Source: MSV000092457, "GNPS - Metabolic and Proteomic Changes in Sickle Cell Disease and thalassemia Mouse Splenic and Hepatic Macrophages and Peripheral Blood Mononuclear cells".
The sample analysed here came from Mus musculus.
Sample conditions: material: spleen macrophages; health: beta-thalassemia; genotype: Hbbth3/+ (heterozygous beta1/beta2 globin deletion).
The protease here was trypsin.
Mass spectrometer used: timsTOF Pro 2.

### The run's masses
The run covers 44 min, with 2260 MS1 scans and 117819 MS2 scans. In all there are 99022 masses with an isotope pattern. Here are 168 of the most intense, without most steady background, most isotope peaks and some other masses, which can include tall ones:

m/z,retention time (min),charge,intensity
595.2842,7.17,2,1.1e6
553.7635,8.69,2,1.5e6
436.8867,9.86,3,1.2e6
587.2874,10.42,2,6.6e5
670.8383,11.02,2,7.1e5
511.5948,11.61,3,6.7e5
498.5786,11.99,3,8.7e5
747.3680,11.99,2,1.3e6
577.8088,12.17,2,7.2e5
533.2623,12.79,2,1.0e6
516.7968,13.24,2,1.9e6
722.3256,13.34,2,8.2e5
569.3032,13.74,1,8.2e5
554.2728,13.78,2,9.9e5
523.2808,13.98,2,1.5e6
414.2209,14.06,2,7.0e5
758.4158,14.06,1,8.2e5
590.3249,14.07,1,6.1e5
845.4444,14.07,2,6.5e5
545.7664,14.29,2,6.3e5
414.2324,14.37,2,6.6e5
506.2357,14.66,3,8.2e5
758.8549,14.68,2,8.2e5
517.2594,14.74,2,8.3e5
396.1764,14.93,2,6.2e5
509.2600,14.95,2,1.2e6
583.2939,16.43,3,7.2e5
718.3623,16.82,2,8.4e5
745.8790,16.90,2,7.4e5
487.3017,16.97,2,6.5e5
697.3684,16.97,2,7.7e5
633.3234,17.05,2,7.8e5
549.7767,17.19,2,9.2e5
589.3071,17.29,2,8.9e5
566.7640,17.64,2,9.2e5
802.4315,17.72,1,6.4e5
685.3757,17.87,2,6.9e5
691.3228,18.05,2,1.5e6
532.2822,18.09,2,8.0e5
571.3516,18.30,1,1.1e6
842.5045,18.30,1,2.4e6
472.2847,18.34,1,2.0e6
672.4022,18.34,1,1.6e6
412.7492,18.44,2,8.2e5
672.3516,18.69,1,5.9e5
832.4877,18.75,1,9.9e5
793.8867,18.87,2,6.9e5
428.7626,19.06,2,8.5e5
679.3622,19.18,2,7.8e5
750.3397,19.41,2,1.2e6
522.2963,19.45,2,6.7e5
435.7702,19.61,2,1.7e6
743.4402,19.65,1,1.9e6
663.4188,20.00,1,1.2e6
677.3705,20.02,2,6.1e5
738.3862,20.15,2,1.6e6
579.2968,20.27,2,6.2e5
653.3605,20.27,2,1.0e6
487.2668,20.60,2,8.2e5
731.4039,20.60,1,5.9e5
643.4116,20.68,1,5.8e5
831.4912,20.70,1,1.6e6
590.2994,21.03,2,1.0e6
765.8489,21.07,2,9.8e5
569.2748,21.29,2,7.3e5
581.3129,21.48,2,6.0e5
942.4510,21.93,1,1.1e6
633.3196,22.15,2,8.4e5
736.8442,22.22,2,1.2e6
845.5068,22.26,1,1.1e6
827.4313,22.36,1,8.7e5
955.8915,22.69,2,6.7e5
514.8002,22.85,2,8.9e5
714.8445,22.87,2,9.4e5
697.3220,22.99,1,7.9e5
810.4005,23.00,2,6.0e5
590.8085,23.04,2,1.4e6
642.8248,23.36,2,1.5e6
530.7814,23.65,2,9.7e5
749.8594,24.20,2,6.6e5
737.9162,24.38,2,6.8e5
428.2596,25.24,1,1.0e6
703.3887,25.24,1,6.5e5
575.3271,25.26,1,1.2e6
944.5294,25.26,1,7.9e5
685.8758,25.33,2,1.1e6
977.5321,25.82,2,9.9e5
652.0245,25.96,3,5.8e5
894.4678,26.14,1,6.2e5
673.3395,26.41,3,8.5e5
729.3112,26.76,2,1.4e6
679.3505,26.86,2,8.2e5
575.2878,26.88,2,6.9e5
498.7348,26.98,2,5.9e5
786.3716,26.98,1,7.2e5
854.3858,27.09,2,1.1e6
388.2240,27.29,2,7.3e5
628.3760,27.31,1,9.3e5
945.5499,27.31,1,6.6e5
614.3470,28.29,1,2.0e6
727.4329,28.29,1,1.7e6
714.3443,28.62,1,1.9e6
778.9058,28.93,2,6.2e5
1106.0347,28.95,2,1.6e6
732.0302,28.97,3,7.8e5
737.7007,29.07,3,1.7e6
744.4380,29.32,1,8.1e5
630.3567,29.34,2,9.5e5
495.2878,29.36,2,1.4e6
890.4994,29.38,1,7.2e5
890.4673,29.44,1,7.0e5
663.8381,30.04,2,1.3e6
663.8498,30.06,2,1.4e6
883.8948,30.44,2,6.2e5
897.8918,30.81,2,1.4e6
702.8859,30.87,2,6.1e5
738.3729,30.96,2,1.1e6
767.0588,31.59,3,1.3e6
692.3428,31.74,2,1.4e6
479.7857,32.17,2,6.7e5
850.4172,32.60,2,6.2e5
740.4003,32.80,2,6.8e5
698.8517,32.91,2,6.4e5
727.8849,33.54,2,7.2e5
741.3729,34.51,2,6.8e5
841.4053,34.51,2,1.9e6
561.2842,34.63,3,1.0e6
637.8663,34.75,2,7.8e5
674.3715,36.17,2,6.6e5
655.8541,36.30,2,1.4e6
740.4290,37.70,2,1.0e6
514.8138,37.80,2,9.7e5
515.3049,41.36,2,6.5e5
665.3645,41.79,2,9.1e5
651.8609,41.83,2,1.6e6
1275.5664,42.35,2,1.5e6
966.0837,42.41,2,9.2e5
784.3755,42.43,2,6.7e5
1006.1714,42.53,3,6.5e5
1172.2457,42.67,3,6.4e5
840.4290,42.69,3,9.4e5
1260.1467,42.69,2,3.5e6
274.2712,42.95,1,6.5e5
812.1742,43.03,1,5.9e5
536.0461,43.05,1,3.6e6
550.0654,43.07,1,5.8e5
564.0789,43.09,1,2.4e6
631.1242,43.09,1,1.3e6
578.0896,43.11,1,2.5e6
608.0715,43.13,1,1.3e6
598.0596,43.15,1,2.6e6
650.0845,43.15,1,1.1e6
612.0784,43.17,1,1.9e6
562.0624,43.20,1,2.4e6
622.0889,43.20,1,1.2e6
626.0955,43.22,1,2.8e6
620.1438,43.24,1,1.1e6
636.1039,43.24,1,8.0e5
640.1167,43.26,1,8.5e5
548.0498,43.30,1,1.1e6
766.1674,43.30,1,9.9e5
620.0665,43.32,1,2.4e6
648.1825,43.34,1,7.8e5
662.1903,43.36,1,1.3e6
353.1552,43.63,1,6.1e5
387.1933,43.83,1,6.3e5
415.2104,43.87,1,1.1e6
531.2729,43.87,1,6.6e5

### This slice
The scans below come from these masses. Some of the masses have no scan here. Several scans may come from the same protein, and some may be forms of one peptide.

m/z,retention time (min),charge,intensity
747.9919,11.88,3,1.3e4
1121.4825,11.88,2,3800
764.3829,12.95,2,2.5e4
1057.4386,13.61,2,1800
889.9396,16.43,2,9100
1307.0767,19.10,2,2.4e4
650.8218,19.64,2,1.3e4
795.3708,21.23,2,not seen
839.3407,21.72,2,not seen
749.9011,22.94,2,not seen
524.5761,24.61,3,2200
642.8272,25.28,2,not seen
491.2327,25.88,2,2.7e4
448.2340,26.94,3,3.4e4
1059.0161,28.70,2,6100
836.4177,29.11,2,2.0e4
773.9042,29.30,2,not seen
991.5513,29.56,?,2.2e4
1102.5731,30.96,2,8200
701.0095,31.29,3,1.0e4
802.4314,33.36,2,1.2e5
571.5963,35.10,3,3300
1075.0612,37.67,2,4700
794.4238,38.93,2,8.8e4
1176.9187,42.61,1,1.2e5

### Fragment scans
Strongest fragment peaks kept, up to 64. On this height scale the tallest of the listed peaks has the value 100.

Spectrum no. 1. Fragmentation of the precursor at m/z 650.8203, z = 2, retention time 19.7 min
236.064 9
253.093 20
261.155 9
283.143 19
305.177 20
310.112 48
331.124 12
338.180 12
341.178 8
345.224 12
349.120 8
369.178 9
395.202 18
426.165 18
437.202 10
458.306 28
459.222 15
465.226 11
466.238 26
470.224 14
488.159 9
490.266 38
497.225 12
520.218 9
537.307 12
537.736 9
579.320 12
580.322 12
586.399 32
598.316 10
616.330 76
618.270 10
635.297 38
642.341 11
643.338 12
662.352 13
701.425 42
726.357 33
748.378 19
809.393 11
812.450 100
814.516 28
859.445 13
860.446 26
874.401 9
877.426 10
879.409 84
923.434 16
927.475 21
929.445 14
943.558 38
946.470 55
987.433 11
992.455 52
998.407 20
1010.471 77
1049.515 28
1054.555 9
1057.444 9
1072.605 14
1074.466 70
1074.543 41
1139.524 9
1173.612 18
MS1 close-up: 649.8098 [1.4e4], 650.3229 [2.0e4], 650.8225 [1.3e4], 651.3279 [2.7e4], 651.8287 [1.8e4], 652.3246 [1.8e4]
Best candidate: LLSNM[Oxidation]M[Oxidation]LQYR (probable, 90%)
Source protein: Proteasome subunit beta type-8 (Psmb8, P28063)
Peak annotations: 338.180 (y2 +YR) | 466.238 (y3 +Q) | 579.320 (y4 +L) | 726.357 (y5 +M[Oxidation]) | 437.202 (y6^2 +M[Oxidation]) | 987.433 (y7 +N) | 1074.466 (y8 +S) | 537.736 (y8^2) | 809.393 (y6-CH4SO) | 923.434 (y7-CH4SO) | 1010.471 (y8-CH4SO) | 1057.444 (y8-NH3)
Probably mixed in: YFDEISQDTGK, charge 2, m/z 651.79; its peaks: 426.165 (b3) | 635.297 (y6) | 748.378 (y7) | 877.426 (y8) | 998.407 (b8)

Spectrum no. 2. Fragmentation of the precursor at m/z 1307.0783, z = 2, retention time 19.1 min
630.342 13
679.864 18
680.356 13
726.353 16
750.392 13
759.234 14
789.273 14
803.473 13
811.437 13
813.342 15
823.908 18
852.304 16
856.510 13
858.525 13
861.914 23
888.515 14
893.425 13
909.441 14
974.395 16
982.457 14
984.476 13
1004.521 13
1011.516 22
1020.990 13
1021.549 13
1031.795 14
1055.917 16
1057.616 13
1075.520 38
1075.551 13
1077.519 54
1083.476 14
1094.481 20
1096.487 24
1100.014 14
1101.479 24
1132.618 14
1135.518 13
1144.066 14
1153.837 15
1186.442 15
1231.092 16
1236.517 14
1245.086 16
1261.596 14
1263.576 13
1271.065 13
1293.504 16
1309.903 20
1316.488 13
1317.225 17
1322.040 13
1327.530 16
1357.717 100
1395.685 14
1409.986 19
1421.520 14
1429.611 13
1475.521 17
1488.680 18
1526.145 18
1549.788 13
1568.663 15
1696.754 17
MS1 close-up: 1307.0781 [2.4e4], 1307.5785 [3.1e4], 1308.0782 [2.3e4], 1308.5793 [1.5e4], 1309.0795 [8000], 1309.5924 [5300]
Best candidate: not identified

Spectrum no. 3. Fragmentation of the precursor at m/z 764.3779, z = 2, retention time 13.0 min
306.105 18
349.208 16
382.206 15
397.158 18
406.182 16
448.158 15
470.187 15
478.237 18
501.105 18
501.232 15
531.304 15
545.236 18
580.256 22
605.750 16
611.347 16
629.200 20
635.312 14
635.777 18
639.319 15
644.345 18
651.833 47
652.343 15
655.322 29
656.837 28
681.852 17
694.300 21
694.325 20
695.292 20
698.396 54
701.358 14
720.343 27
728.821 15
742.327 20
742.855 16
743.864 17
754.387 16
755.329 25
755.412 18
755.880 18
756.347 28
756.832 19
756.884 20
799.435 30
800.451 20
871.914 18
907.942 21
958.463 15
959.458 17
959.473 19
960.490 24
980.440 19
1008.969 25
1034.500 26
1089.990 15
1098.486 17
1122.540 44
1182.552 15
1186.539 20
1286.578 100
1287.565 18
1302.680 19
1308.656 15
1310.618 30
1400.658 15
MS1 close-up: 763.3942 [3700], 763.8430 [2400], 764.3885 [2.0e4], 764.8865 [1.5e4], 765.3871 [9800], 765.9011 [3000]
Best candidate: KITSTAESTDFEAK (probable, 90%)
Source protein: Solute carrier organic anion transporter family member 4C1 (Slco4c1, Q8BGD4)
Peak annotations: 1098.486 (y10) | 1286.578 (y12 +TS) | 531.304 (b5) | 1034.500 (b10) | 1310.618 (b12 +FE) | 980.440 (y9-NH3) | 755.880 (parent-NH3^2)

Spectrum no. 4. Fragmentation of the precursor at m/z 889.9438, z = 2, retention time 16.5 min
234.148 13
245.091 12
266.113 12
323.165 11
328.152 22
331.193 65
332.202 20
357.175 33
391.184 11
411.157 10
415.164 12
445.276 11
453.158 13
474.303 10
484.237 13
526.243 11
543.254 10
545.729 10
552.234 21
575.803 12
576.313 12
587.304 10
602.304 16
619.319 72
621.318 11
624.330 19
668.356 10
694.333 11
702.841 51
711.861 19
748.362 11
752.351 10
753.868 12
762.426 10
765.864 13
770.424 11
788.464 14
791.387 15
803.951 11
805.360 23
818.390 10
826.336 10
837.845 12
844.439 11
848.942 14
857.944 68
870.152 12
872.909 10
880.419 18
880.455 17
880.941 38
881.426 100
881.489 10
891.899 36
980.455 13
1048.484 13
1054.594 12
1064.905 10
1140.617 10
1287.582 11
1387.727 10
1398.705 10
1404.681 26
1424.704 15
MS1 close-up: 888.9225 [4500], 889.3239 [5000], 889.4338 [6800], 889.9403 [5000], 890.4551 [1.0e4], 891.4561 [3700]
Best candidate: VGHSTAHDEIIPM[Oxidation]SIR (probable, 90%)
Source protein: Malectin (Mlec, Q6ZQI3)
Peak annotations: 619.319 (y5) | 1398.705 (y12) | 805.360 (b8) | 1404.681 (b13) | 702.841 (b13^2) | 602.304 (y5-NH3) | 857.944 (parent-CH4SO^2) | 880.941 (parent-H2O^2) | 881.426 (parent-NH3^2)

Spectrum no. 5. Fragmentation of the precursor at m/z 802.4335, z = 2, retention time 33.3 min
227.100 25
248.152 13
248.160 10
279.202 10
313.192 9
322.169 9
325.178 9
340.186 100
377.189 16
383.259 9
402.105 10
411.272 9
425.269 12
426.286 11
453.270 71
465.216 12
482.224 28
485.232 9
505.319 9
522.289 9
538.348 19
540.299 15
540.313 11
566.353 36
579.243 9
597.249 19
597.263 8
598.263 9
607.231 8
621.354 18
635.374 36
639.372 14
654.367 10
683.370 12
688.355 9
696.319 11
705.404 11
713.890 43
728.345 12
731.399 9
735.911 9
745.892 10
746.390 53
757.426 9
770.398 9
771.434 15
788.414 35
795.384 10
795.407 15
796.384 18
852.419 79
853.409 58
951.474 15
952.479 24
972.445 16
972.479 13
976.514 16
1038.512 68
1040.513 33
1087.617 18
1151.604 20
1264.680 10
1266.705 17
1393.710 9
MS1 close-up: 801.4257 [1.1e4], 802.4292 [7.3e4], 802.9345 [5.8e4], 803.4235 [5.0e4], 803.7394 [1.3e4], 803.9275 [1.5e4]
Best candidate: IPELLSVGVVDSM[Oxidation]TK (confident, 99%)
Source protein: Leukocyte elastase inhibitor A (Serpinb1a, Q9D154)
Peak annotations: 248.160 (y2 +TK) | 482.224 (y4 +SM[Oxidation]) | 597.249 (y5 +D) | 696.319 (y6 +V) | 795.384 (y7 +V) | 852.419 (y8 +G) | 951.474 (y9 +V) | 1038.512 (y10 +S) | 1151.604 (y11 +L) | 1264.680 (y12 +L) | 1393.710 (y13 +E) | 745.892 (y14^2 +P) | 340.186 (b3 +IPE) | 453.270 (b4 +L) | 566.353 (b5 +L) | 377.189 (y3-H2O) | 579.243 (y5-H2O) | 788.414 (y8-CH4SO) | 688.355 (y13-H2O^2) | 713.890 (y14-CH4SO^2) | 635.374 (b6-H2O) | 540.299 (PELLS internal) | 639.372 (PELLSV internal)

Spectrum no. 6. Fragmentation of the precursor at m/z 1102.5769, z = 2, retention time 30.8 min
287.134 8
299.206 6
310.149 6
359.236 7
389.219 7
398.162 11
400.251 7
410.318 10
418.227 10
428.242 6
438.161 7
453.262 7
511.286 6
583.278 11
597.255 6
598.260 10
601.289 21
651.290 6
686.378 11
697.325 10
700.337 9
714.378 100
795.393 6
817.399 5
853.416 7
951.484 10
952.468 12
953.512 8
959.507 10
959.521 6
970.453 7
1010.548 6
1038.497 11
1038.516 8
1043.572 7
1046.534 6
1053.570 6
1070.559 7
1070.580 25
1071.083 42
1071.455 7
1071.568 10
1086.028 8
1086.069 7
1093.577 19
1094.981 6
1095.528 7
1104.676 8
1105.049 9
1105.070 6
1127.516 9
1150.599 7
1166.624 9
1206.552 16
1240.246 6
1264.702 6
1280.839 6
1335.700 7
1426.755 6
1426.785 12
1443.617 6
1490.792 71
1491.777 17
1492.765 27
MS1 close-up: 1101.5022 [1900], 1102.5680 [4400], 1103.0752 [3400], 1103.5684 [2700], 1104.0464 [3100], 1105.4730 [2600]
Against scan 5, the neutral mass is about 600.29 Da heavier. Recurring here: scan 5's y5, y7, y9, y10 and y12. Moved by the same mass: that scan's b4 to 1053.570 (b10 here), b5 to 1166.624 (b11 here).
Best candidate: GQTEGKIPELLSVGVVDSM[Oxidation]TK (probable, 90%)
Source protein: Leukocyte elastase inhibitor A (Serpinb1a, Q9D154)
Peak annotations: 597.255 (y5) | 795.393 (y7 +VV) | 951.484 (y9 +VG) | 1038.516 (y10 +S) | 1264.702 (y12 +LL) | 1490.792 (y14 +PE) | 959.507 (y18^2) | 287.134 (b3 +GQT) | 601.289 (b6 +EGK) | 714.378 (b7 +I) | 1053.570 (b10 +PEL) | 1166.624 (b11 +L) | 418.227 (y4-CH4SO) | 1426.785 (y14-CH4SO) | 398.162 (b4-H2O) | 583.278 (b6-H2O) | 1335.700 (b13-NH3) | 1491.777 (b15-NH3) | 1070.580 (parent-CH4SO^2) | 1093.577 (parent-H2O^2) | 299.206 (GKI internal) | 1071.083 (parent-CH4SO^2 13C)

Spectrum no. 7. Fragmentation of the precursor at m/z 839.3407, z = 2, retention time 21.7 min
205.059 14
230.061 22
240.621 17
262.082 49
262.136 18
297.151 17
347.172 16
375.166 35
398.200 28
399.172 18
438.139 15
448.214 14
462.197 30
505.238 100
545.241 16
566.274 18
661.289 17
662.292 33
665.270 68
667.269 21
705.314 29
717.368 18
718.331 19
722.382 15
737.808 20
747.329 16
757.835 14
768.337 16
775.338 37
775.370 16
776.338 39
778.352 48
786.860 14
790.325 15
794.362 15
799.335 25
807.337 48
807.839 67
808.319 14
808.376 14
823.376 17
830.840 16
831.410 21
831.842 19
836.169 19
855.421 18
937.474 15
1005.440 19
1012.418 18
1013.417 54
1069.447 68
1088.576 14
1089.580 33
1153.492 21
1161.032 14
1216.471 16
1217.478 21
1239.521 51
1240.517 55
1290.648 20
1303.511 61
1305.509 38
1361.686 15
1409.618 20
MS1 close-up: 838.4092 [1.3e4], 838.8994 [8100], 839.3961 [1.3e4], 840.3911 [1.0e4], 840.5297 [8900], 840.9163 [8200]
Best candidate: GM[Oxidation]GLSMGSM[Dioxidation]IC[Carbamidomethyl]GWDK (possible, 50%); alternatively GM[Oxidation]GLSM[Dioxidation]GSMIC[Carbamidomethyl]GWDK (possible, 40%)
These differ only in where the modification sits.
Source protein: Proteasome subunit beta type-8 (Psmb8, P28063)
Peak annotations (first sequence): 262.136 (y2 +DK) | 448.214 (y3 +W) | 505.238 (y4 +G) | 665.270 (y5 +C[Carbamidomethyl]) | 778.352 (y6 +I) | 1216.471 (y10) | 1303.511 (y11 +S) | 205.059 (b2 +GM[Oxidation]) | 262.082 (b3 +G) | 375.166 (b4 +L) | 462.197 (b5 +S) | 1013.417 (b10) | 398.200 (b5-CH4SO) | 347.172 (a4) | 807.337 (parent-CH4SO^2) | 830.840 (parent-NH3^2) | 807.839 (parent-CH4SO^2 13C) | 1217.478 (y10 13C)

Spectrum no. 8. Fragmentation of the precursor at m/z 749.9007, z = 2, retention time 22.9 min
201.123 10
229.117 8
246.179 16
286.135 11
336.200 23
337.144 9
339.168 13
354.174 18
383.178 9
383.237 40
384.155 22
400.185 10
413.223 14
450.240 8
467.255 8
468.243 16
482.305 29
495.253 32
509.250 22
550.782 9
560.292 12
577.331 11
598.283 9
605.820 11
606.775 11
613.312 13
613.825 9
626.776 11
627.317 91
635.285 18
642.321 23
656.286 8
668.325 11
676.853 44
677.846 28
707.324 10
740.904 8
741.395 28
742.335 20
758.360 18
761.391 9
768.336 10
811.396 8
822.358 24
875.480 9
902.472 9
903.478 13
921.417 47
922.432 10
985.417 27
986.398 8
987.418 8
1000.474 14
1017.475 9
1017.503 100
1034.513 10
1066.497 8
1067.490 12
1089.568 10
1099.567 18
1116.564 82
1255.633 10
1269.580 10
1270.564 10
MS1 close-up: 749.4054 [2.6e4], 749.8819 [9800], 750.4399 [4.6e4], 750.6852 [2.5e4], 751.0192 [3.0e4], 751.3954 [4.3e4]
Best candidate: RENLEFIDVHVK (confident, 99%)
Source protein: Leukocyte elastase inhibitor A (Serpinb1a, Q9D154)
Peak annotations: 246.179 (y2 +VK) | 383.237 (y3 +H) | 482.305 (y4 +V) | 642.321 (b5) | 902.472 (b7 +FI) | 1017.503 (b8 +D) | 509.250 (b8^2) | 1116.564 (b9 +V) | 627.317 (b10^2 +H) | 676.853 (b11^2 +V) | 1000.474 (b8-NH3) | 668.325 (b11-NH3^2) | 740.904 (parent-H2O^2) | 741.395 (parent-NH3^2) | 336.200 (VHV internal)
Probably mixed in: EVGNLYDM[Oxidation]FHTR, charge 2, m/z 749.34; its peaks: 229.117 (b2) | 400.185 (b4) | 413.223 (y3) | 560.292 (y4) | 707.324 (y5) | 822.358 (y6) | 985.417 (y7)

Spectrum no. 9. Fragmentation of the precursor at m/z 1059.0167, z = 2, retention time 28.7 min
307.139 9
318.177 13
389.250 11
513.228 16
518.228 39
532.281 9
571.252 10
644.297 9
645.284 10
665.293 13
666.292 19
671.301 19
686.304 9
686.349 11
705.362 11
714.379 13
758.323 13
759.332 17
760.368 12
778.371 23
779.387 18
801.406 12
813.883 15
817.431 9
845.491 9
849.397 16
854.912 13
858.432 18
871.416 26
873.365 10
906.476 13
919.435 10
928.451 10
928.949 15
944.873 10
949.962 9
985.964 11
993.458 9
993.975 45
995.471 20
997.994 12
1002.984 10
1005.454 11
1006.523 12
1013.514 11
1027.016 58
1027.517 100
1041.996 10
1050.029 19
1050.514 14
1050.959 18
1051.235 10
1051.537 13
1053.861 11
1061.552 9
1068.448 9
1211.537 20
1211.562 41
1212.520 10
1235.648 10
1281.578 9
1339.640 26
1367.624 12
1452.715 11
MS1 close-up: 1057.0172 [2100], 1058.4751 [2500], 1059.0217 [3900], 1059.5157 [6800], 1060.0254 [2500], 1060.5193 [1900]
Best candidate: AM[Oxidation]EGIFIKPGADLSTGHDEL (confident, 99%)
Source protein: Stromal cell-derived factor 2-like protein 1 (Sdf2l1, Q9ESP1)
Peak annotations: 513.228 (y4) | 671.301 (y6 +TG) | 758.323 (y7 +S) | 871.416 (y8 +L) | 1211.562 (y12) | 1339.640 (y13 +K) | 1452.715 (y14 +I) | 949.962 (y18^2) | 518.228 (b5) | 665.293 (b6 +F) | 778.371 (b7 +I) | 906.476 (b8 +K) | 928.949 (b18^2) | 993.458 (b19^2 +E) | 714.379 (b7-CH4SO) | 760.368 (b7-H2O) | 1027.016 (parent-CH4SO^2) | 1050.029 (parent-H2O^2) | 1050.514 (parent-NH3^2) | 318.177 (GIF internal) | 1027.517 (parent-CH4SO^2 13C)

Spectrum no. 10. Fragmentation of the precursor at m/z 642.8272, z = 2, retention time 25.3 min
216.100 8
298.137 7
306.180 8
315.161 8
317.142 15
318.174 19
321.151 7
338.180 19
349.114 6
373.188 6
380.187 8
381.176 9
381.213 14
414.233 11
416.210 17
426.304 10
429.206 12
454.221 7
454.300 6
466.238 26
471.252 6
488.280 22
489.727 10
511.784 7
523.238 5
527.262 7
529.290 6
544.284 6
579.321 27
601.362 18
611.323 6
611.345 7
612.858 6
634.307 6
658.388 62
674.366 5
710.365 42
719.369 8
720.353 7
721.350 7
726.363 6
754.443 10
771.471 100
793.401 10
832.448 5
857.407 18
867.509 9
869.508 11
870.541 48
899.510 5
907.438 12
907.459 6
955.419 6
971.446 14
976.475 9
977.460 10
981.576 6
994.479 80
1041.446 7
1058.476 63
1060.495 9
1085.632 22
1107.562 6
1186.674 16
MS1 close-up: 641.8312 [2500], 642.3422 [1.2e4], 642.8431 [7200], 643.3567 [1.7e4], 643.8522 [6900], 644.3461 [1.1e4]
Compared with scan 1, this peptide measures about 15.99 Da lighter. Shared peaks include that scan's y2, y3 and y4. Shifted by that mass, divided by the ion's charge: that scan's y5 to 710.365, y6^2 to 429.206, y7 to 971.446, y8 to 1058.476.
Best candidate: LLSNM[Oxidation]MLQYR (likely, 80%); alternatively LLSNMM[Oxidation]LQYR (unlikely, 15%)
These differ only in where the modification sits.
Source protein: Proteasome subunit beta type-8 (Psmb8, P28063)
Peak annotations (first sequence): 338.180 (y2 +YR) | 466.238 (y3 +Q) | 579.321 (y4 +L) | 710.365 (y5 +M) | 857.407 (y6 +M[Oxidation]) | 429.206 (y6^2) | 971.446 (y7 +N) | 1058.476 (y8 +S) | 321.151 (y2-NH3) | 793.401 (y6-CH4SO) | 994.479 (y8-CH4SO) | 1041.446 (y8-NH3) | 1107.562 (y9-CH4SO) | 634.307 (parent-NH3^2) | 373.188 (MLQ internal)
Probably mixed in: VTSQVLGLGINGK, charge 2, m/z 643.38; its peaks: 488.280 (y5) | 658.388 (y7) | 771.471 (y8) | 870.541 (y9) | 1085.632 (y11) | 1186.674 (y12)

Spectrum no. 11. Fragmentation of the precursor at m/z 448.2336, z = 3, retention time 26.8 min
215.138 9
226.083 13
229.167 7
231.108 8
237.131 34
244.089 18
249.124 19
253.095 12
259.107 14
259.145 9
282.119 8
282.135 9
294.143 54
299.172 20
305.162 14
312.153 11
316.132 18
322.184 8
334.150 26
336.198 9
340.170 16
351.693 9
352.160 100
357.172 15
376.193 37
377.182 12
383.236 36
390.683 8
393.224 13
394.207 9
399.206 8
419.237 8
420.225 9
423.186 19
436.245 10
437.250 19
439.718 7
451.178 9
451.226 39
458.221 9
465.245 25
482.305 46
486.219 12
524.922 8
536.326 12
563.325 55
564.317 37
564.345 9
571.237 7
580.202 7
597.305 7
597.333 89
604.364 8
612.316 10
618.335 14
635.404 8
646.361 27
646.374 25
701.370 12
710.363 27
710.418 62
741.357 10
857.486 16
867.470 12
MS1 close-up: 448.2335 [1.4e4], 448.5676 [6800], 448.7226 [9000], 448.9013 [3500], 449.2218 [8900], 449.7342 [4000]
Against scan 8, this peptide measures about 156.11 Da lighter. Recurring here: that scan's y3 and y4. Shifted by that mass: scan 8's b5 to 486.219 (b4 here).
Best candidate: ENLEFIDVHVK (confident, 99%)
Source protein: Leukocyte elastase inhibitor A (Serpinb1a, Q9D154)
Peak annotations: 383.236 (y3 +HVK) | 482.305 (y4 +V) | 597.333 (y5 +D) | 299.172 (y5^2) | 710.418 (y6 +I) | 857.486 (y7 +F) | 244.089 (b2 +EN) | 357.172 (b3 +L) | 486.219 (b4 +E) | 226.083 (b2-H2O) | 458.221 (a4) | 352.160 (DVH internal) | 451.226 (DVHV internal) | 465.245 (IDVH internal)

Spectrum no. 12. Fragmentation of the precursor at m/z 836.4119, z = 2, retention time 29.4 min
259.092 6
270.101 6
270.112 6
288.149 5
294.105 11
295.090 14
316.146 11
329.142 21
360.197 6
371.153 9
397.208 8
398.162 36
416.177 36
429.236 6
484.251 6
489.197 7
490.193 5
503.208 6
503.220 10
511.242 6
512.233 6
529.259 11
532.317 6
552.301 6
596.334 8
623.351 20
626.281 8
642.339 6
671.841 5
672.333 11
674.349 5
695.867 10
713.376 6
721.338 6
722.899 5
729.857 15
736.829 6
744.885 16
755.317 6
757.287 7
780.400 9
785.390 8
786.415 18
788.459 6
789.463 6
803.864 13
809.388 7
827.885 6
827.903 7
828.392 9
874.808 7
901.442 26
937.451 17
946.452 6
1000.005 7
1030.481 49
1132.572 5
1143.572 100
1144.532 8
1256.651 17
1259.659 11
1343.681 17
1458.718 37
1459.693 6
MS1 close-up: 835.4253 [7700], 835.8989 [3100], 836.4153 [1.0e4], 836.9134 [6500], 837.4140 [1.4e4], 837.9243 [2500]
Best candidate: NVDSILEDYANYKK (confident, 99%)
Source protein: Mortality factor 4-like protein 1 (Morf4l1, P60762)
Peak annotations: 623.351 (y5) | 786.415 (y6 +Y) | 901.442 (y7 +D) | 1030.481 (y8 +E) | 1143.572 (y9 +L) | 1256.651 (y10 +I) | 1343.681 (y11 +S) | 672.333 (y11^2) | 1458.718 (y12 +D) | 729.857 (y12^2) | 329.142 (b3 +NVD) | 416.177 (b4 +S) | 529.259 (b5 +I) | 642.339 (b6 +L) | 721.338 (y12-NH3^2) | 398.162 (b4-H2O) | 511.242 (b5-H2O) | 512.233 (b5-NH3) | 827.903 (parent-NH3^2) | 429.236 (DSIL internal)

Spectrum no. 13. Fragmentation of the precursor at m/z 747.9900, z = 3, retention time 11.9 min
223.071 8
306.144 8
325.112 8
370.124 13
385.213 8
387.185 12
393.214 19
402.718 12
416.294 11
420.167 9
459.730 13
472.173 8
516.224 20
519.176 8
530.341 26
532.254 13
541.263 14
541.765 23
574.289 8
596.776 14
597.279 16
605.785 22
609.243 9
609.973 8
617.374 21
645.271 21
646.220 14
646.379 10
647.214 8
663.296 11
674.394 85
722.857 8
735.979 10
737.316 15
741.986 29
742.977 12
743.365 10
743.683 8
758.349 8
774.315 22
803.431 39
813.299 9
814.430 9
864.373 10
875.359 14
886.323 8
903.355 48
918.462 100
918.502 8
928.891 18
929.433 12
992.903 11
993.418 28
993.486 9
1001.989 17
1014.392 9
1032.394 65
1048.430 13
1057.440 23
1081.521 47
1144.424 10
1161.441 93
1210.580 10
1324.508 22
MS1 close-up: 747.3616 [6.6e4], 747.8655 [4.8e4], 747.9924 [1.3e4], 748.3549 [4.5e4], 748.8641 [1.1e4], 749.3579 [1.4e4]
Best candidate: KEEEEEEEEYDEGSNLKR (confident, 99%)
Source protein: Malectin (Mlec, Q6ZQI3)
Peak annotations: 416.294 (y3 +LKR) | 530.341 (y4 +N) | 617.374 (y5 +S) | 674.394 (y6 +G) | 803.431 (y7 +E) | 918.462 (y8 +D) | 459.730 (y8^2) | 1081.521 (y9 +Y) | 541.263 (y9^2) | 1210.580 (y10 +E) | 605.785 (y10^2) | 992.903 (y16^2) | 1057.440 (y17^2 +E) | 387.185 (b3 +KEE) | 516.224 (b4 +E) | 645.271 (b5 +E) | 774.315 (b6 +E) | 903.355 (b7 +E) | 1032.394 (b8 +E) | 1161.441 (b9 +E) | 1324.508 (b10 +Y) | 813.299 (b13^2 +DEG) | 393.214 (y7-H2O^2) | 532.254 (y9-H2O^2) | 596.776 (y10-H2O^2) | 597.279 (y10-NH3^2) | 1048.430 (y17-H2O^2) | 886.323 (b7-NH3) | 1014.392 (b8-H2O) | 1144.424 (b9-NH3) | 875.359 (a7) | 741.986 (parent-H2O^3)

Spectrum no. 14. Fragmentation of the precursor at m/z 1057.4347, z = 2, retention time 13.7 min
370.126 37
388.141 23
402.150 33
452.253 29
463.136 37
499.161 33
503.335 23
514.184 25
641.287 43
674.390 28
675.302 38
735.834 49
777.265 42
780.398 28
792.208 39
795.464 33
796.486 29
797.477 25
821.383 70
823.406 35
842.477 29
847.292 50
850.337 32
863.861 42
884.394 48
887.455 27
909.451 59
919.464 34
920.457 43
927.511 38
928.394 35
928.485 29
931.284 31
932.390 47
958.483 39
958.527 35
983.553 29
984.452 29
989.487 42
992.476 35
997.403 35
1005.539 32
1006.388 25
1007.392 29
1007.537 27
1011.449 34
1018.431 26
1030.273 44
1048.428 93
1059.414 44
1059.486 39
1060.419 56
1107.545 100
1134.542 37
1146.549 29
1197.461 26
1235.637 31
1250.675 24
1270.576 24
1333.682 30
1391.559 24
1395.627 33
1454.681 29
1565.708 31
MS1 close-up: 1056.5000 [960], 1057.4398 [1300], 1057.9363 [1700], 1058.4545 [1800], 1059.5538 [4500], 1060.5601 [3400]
Best candidate: EEEEEEEEYDEGSNLKR (possible, 60%); alternatively something else (possible, 40%)
Source protein: Malectin (Mlec, Q6ZQI3), if the peptide is right
Peak annotations: 674.390 (y6) | 863.861 (y14^2) | 928.394 (y15^2 +E) | 388.141 (b3 +EEE) | 370.126 (b3-H2O) | 499.161 (b4-H2O) | 1048.428 (parent-H2O^2)

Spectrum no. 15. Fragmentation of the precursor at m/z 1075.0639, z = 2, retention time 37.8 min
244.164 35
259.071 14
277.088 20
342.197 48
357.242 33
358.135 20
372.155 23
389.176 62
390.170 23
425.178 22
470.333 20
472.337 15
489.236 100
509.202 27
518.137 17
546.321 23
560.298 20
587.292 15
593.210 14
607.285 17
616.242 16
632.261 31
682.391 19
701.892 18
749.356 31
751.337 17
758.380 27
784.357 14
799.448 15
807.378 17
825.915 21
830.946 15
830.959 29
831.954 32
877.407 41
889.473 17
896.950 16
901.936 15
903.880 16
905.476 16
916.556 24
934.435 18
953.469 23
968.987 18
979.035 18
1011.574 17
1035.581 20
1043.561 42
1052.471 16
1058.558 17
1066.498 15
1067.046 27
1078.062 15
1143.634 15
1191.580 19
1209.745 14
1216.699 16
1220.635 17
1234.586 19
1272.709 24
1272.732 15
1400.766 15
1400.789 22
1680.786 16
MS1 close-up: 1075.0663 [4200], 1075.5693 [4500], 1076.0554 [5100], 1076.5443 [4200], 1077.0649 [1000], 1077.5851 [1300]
Best candidate: VLEM[Oxidation]PYQGGELSM[Oxidation]VILLPK (confident, 99%)
Source protein: Leukocyte elastase inhibitor A (Serpinb1a, Q9D154)
Peak annotations: 244.164 (y2 +PK) | 470.333 (y4 +LL) | 916.556 (y8) | 1272.732 (y12) | 1400.789 (y13 +Q) | 830.959 (y15^2 +PY) | 968.987 (y17^2 +EM[Oxidation]) | 342.197 (b3 +VLE) | 489.236 (b4 +M[Oxidation]) | 749.356 (b6 +PY) | 877.407 (b7 +Q) | 934.435 (b8 +G) | 372.155 (QGGE internal) | 390.170 (LEM[Oxidation] internal)

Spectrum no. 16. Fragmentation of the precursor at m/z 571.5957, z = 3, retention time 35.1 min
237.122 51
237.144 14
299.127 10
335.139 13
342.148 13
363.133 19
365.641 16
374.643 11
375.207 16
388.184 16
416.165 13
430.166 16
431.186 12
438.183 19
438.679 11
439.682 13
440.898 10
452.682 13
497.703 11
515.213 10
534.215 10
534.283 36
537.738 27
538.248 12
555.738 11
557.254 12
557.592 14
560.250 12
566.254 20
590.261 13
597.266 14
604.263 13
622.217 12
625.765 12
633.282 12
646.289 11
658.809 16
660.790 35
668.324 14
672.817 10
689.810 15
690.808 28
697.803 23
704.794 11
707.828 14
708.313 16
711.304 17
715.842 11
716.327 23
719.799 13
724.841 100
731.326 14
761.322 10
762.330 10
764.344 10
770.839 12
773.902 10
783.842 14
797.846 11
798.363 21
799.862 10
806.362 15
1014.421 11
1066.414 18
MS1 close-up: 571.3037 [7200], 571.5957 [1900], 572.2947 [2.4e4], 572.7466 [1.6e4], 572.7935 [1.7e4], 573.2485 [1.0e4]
Best candidate: no confident match

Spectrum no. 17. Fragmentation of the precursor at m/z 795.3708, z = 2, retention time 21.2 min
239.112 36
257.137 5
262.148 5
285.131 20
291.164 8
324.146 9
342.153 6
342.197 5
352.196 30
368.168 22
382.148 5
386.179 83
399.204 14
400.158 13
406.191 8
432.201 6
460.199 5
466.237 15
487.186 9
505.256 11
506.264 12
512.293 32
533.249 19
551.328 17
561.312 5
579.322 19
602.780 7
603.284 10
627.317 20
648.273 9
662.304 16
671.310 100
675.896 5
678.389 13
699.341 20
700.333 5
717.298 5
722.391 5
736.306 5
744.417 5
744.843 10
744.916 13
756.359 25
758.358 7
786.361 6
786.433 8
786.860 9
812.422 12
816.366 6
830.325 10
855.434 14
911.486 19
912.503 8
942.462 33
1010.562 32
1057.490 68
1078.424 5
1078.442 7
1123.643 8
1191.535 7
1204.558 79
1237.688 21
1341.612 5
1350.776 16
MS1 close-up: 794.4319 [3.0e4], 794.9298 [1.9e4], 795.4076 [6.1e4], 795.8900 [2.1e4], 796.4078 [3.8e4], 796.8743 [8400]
Best candidate: TFHFDSVEDIHSR (confident, 99%)
Source protein: Leukocyte elastase inhibitor A (Serpinb1a, Q9D154)
Peak annotations: 262.148 (y2 +SR) | 399.204 (y3 +H) | 512.293 (y4 +I) | 627.317 (y5 +D) | 756.359 (y6 +E) | 855.434 (y7 +V) | 942.462 (y8 +S) | 1057.490 (y9 +D) | 1204.558 (y10 +F) | 602.780 (y10^2) | 1341.612 (y11 +H) | 671.310 (y11^2) | 744.843 (y12^2 +F) | 386.179 (b3 +TFH) | 533.249 (b4 +F) | 648.273 (b5 +D) | 1078.442 (b9) | 1191.535 (b10 +I) | 662.304 (y11-H2O^2) | 368.168 (b3-H2O) | 717.298 (b6-H2O) | 816.366 (b7-H2O) | 505.256 (a4) | 786.361 (parent-H2O^2) | 786.860 (parent-NH3^2) | 257.137 (FH-CO internal) | 285.131 (FH internal) | 400.158 (HFD internal) | 432.201 (FHF internal) | 603.284 (y10^2 13C)

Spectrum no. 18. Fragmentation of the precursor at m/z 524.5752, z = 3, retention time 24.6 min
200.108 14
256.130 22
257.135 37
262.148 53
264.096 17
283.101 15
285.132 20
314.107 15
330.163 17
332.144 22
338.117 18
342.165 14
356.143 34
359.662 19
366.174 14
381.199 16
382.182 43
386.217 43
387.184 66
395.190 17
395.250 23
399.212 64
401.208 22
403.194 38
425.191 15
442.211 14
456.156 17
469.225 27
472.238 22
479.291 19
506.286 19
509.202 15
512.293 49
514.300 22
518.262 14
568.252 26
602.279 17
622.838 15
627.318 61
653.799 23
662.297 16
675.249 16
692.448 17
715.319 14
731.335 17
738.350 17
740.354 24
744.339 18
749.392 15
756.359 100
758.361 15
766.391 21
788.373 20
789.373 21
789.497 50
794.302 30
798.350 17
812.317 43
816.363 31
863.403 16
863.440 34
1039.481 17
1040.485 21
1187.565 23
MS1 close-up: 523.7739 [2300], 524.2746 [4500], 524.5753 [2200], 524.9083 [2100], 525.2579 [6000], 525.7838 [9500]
Against scan 17, the neutral mass is about 18.02 Da lighter. The peaks in common include scan 17's y2, y3, y4, y5 and y6. Moved by the same mass, divided by the ion's charge: scan 17's y9 to 1039.481, y11^2 to 662.297.
Best candidate: TFHFD[Dehydrated]SVEDIHSR (possible, 55%); alternatively TFHFDS[Dehydrated]VEDIHSR (unlikely, 30%); alternatively something else (unlikely, 15%)
These differ only in where the modification sits.
Source protein: Leukocyte elastase inhibitor A (Serpinb1a, Q9D154)
Peak annotations (first sequence): 262.148 (y2 +SR) | 399.212 (y3 +H) | 200.108 (y3^2) | 512.293 (y4 +I) | 627.318 (y5 +D) | 756.359 (y6 +E) | 1039.481 (y9 +D[Dehydrated]SV) | 662.297 (y11^2 +HF) | 816.363 (b7) | 381.199 (y3-H2O) | 382.182 (y3-NH3) | 738.350 (y6-H2O) | 653.799 (y11-NH3^2) | 798.350 (b7-H2O) | 788.373 (a7) | 366.174 (DIH internal) | 1040.485 (y9 13C)

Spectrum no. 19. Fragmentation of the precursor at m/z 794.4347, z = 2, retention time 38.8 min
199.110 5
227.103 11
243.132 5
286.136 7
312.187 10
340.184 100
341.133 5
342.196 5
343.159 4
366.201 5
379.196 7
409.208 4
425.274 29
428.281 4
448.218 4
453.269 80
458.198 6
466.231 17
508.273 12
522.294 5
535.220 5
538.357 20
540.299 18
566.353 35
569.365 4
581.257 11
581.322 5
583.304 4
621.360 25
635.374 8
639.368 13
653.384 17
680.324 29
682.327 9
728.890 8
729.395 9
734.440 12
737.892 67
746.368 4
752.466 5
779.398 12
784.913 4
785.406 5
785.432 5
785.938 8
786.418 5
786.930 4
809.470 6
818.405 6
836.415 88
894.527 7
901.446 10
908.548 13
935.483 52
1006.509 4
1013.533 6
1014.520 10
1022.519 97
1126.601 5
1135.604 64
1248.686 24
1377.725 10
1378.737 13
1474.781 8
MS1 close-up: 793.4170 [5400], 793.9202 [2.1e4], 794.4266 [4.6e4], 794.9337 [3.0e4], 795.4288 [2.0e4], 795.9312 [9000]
Relative to scan 5, the neutral mass is about 16.00 Da lighter. Shared peaks include that scan's b3, b4 and b5. Moved by the same mass: that scan's y4 to 466.231, y5 to 581.257, y6 to 680.324, y7 to 779.398, y8 to 836.415.
Best candidate: IPELLSVGVVDSMTK (confident, 99%)
Source protein: Leukocyte elastase inhibitor A (Serpinb1a, Q9D154)
Peak annotations: 379.196 (y3 +MTK) | 466.231 (y4 +S) | 581.257 (y5 +D) | 680.324 (y6 +V) | 779.398 (y7 +V) | 836.415 (y8 +G) | 935.483 (y9 +V) | 1022.519 (y10 +S) | 1135.604 (y11 +L) | 1248.686 (y12 +L) | 1377.725 (y13 +E) | 1474.781 (y14 +P) | 737.892 (y14^2) | 340.184 (b3 +IPE) | 453.269 (b4 +L) | 566.353 (b5 +L) | 653.384 (b6 +S) | 809.470 (b8 +VG) | 908.548 (b9 +V) | 448.218 (y4-H2O) | 818.405 (y8-H2O) | 728.890 (y14-H2O^2) | 635.374 (b6-H2O) | 734.440 (b7-H2O) | 312.187 (a3) | 425.274 (a4) | 538.357 (a5) | 785.432 (parent-H2O^2) | 227.103 (PE internal) | 243.132 (EL internal) | 540.299 (PELLS internal) | 639.368 (PELLSV internal) | 729.395 (y14-H2O^2 13C) | 785.938 (parent-H2O^2 13C) | 1378.737 (y13 13C)

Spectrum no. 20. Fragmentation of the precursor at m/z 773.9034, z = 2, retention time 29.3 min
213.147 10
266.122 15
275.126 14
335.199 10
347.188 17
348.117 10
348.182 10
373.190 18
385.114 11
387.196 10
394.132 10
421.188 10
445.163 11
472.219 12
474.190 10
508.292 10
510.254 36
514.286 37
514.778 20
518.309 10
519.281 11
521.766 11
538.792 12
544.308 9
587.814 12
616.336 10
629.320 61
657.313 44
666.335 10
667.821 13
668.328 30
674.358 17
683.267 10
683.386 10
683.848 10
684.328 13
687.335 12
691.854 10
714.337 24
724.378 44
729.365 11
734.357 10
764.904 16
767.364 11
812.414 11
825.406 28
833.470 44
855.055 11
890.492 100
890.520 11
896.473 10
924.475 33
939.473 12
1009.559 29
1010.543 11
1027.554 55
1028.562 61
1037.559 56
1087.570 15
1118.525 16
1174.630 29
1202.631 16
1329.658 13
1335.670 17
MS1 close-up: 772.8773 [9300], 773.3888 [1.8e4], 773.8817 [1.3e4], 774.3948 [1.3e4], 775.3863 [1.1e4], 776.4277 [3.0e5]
Best candidate: VLC[Carbamidomethyl]FHGPLLYEAK (confident, 99%)
Source protein: Mortality factor 4-like protein 1 (Morf4l1, P60762)
Peak annotations: 347.188 (y3 +EAK) | 510.254 (y4 +Y) | 833.470 (y7 +PLL) | 890.492 (y8 +G) | 1027.554 (y9 +H) | 514.286 (y9^2) | 1174.630 (y10 +F) | 587.814 (y10^2) | 667.821 (y11^2 +C[Carbamidomethyl]) | 724.378 (y12^2 +L) | 373.190 (b3 +VLC[Carbamidomethyl]) | 657.313 (b5 +FH) | 714.337 (b6 +G) | 924.475 (b8 +PL) | 1037.559 (b9 +L) | 519.281 (b9^2) | 1329.658 (b11 +YE) | 1009.559 (y9-H2O) | 1010.543 (y9-NH3) | 691.854 (b12-H2O^2) | 629.320 (a5) | 896.473 (a8) | 764.904 (parent-H2O^2) | 421.188 (LC[Carbamidomethyl]F internal) | 445.163 (C[Carbamidomethyl]FH internal) | 616.336 (PLLYE internal) | 1028.562 (y9 13C)

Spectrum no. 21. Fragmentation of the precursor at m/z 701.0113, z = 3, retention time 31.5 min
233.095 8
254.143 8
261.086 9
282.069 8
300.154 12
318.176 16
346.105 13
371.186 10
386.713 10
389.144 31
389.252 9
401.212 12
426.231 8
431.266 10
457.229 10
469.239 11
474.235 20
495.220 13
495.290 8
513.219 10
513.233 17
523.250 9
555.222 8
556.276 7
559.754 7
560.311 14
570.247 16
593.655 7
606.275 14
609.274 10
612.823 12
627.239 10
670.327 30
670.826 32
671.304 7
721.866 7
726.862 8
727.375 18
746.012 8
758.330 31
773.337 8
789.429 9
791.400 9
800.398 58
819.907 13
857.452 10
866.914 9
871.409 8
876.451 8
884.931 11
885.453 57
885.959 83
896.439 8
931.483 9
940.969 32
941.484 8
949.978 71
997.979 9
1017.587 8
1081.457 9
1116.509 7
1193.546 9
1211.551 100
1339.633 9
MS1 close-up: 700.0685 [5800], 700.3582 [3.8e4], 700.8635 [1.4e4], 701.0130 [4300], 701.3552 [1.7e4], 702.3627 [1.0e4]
Relative to scan 9, the neutral mass is about 16.01 Da lighter. The peaks in common include that scan's y4, y6, y7, y8, y12, y13 and y18^2.
Best candidate: AMEGIFIKPGADLSTGHDEL (confident, 99%)
Source protein: Stromal cell-derived factor 2-like protein 1 (Sdf2l1, Q9ESP1)
Peak annotations: 513.233 (y4) | 570.247 (y5 +G) | 671.304 (y6 +T) | 758.330 (y7 +S) | 871.409 (y8 +L) | 1211.551 (y12) | 606.275 (y12^2) | 1339.633 (y13 +K) | 670.327 (y13^2) | 726.862 (y14^2 +I) | 800.398 (y15^2 +F) | 885.453 (y17^2 +GI) | 949.978 (y18^2 +E) | 389.144 (b4) | 495.220 (y4-H2O) | 1193.546 (y12-H2O) | 791.400 (y15-H2O^2) | 876.451 (y17-H2O^2) | 940.969 (y18-H2O^2) | 941.484 (y18-NH3^2) | 233.095 (ME-CO internal) | 261.086 (ME internal) | 300.154 (EGI internal) | 389.252 (FIK internal) | 431.266 (GIFI internal) | 670.826 (y13^2 13C) | 885.959 (y17^2 13C)

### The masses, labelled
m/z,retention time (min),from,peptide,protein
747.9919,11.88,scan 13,KEEEEEEEEYDEGSNLKR,Mlec
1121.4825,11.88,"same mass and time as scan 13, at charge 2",KEEEEEEEEYDEGSNLKR,Mlec
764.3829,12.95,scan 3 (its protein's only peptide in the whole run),KITSTAESTDFEAK,Slco4c1 (rests on one peptide)
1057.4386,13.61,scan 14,EEEEEEEEYDEGSNLKR (uncertain),"Mlec, if the peptide is right"
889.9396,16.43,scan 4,VGHSTAHDEIIPM[Oxidation]SIR,Mlec
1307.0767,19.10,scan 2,unlabelled,-
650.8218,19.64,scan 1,LLSNM[Oxidation]M[Oxidation]LQYR,Psmb8
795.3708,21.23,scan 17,TFHFDSVEDIHSR,Serpinb1a
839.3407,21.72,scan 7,GM[Oxidation]GLSMGSM[Dioxidation]IC[Carbamidomethyl]GWDK (site uncertain),Psmb8
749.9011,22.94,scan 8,RENLEFIDVHVK,Serpinb1a
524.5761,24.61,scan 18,TFHFD[Dehydrated]SVEDIHSR (site uncertain),Serpinb1a
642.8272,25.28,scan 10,LLSNM[Oxidation]MLQYR (site uncertain),Psmb8
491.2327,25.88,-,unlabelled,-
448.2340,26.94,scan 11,ENLEFIDVHVK,Serpinb1a
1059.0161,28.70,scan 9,AM[Oxidation]EGIFIKPGADLSTGHDEL,Sdf2l1
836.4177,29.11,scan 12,NVDSILEDYANYKK,Morf4l1
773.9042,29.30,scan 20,VLC[Carbamidomethyl]FHGPLLYEAK,Morf4l1
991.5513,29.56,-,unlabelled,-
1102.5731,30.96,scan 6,GQTEGKIPELLSVGVVDSM[Oxidation]TK,Serpinb1a
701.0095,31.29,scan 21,AMEGIFIKPGADLSTGHDEL,Sdf2l1
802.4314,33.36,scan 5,IPELLSVGVVDSM[Oxidation]TK,Serpinb1a
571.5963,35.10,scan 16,unlabelled,-
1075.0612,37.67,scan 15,VLEM[Oxidation]PYQGGELSM[Oxidation]VILLPK,Serpinb1a
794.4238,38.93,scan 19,IPELLSVGVVDSMTK,Serpinb1a
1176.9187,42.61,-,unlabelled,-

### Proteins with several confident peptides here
- Scans 1, 7 and 10: 2 peptides of Proteasome subunit beta type-8 (Psmb8, P28063). These scans cover residues 154-178 of its 276 residues.
- Scans 4 and 13: 2 peptides of Malectin (Mlec, Q6ZQI3). These scans cover residues 158-173 and 229-246 of its 291 residues. Scan 14 may belong here too.
- Scans 5, 6, 8, 11, 15, 17, 18 and 19: 6 peptides of Leukocyte elastase inhibitor A (Serpinb1a, Q9D154). These scans cover residues 57-69, 138-158, 216-234 and 261-272 of its 379 residues.
- Scans 12 and 20: 2 peptides of Mortality factor 4-like protein 1 (Morf4l1, P60762). These scans cover residues 17-29 and 228-241 of its 362 residues.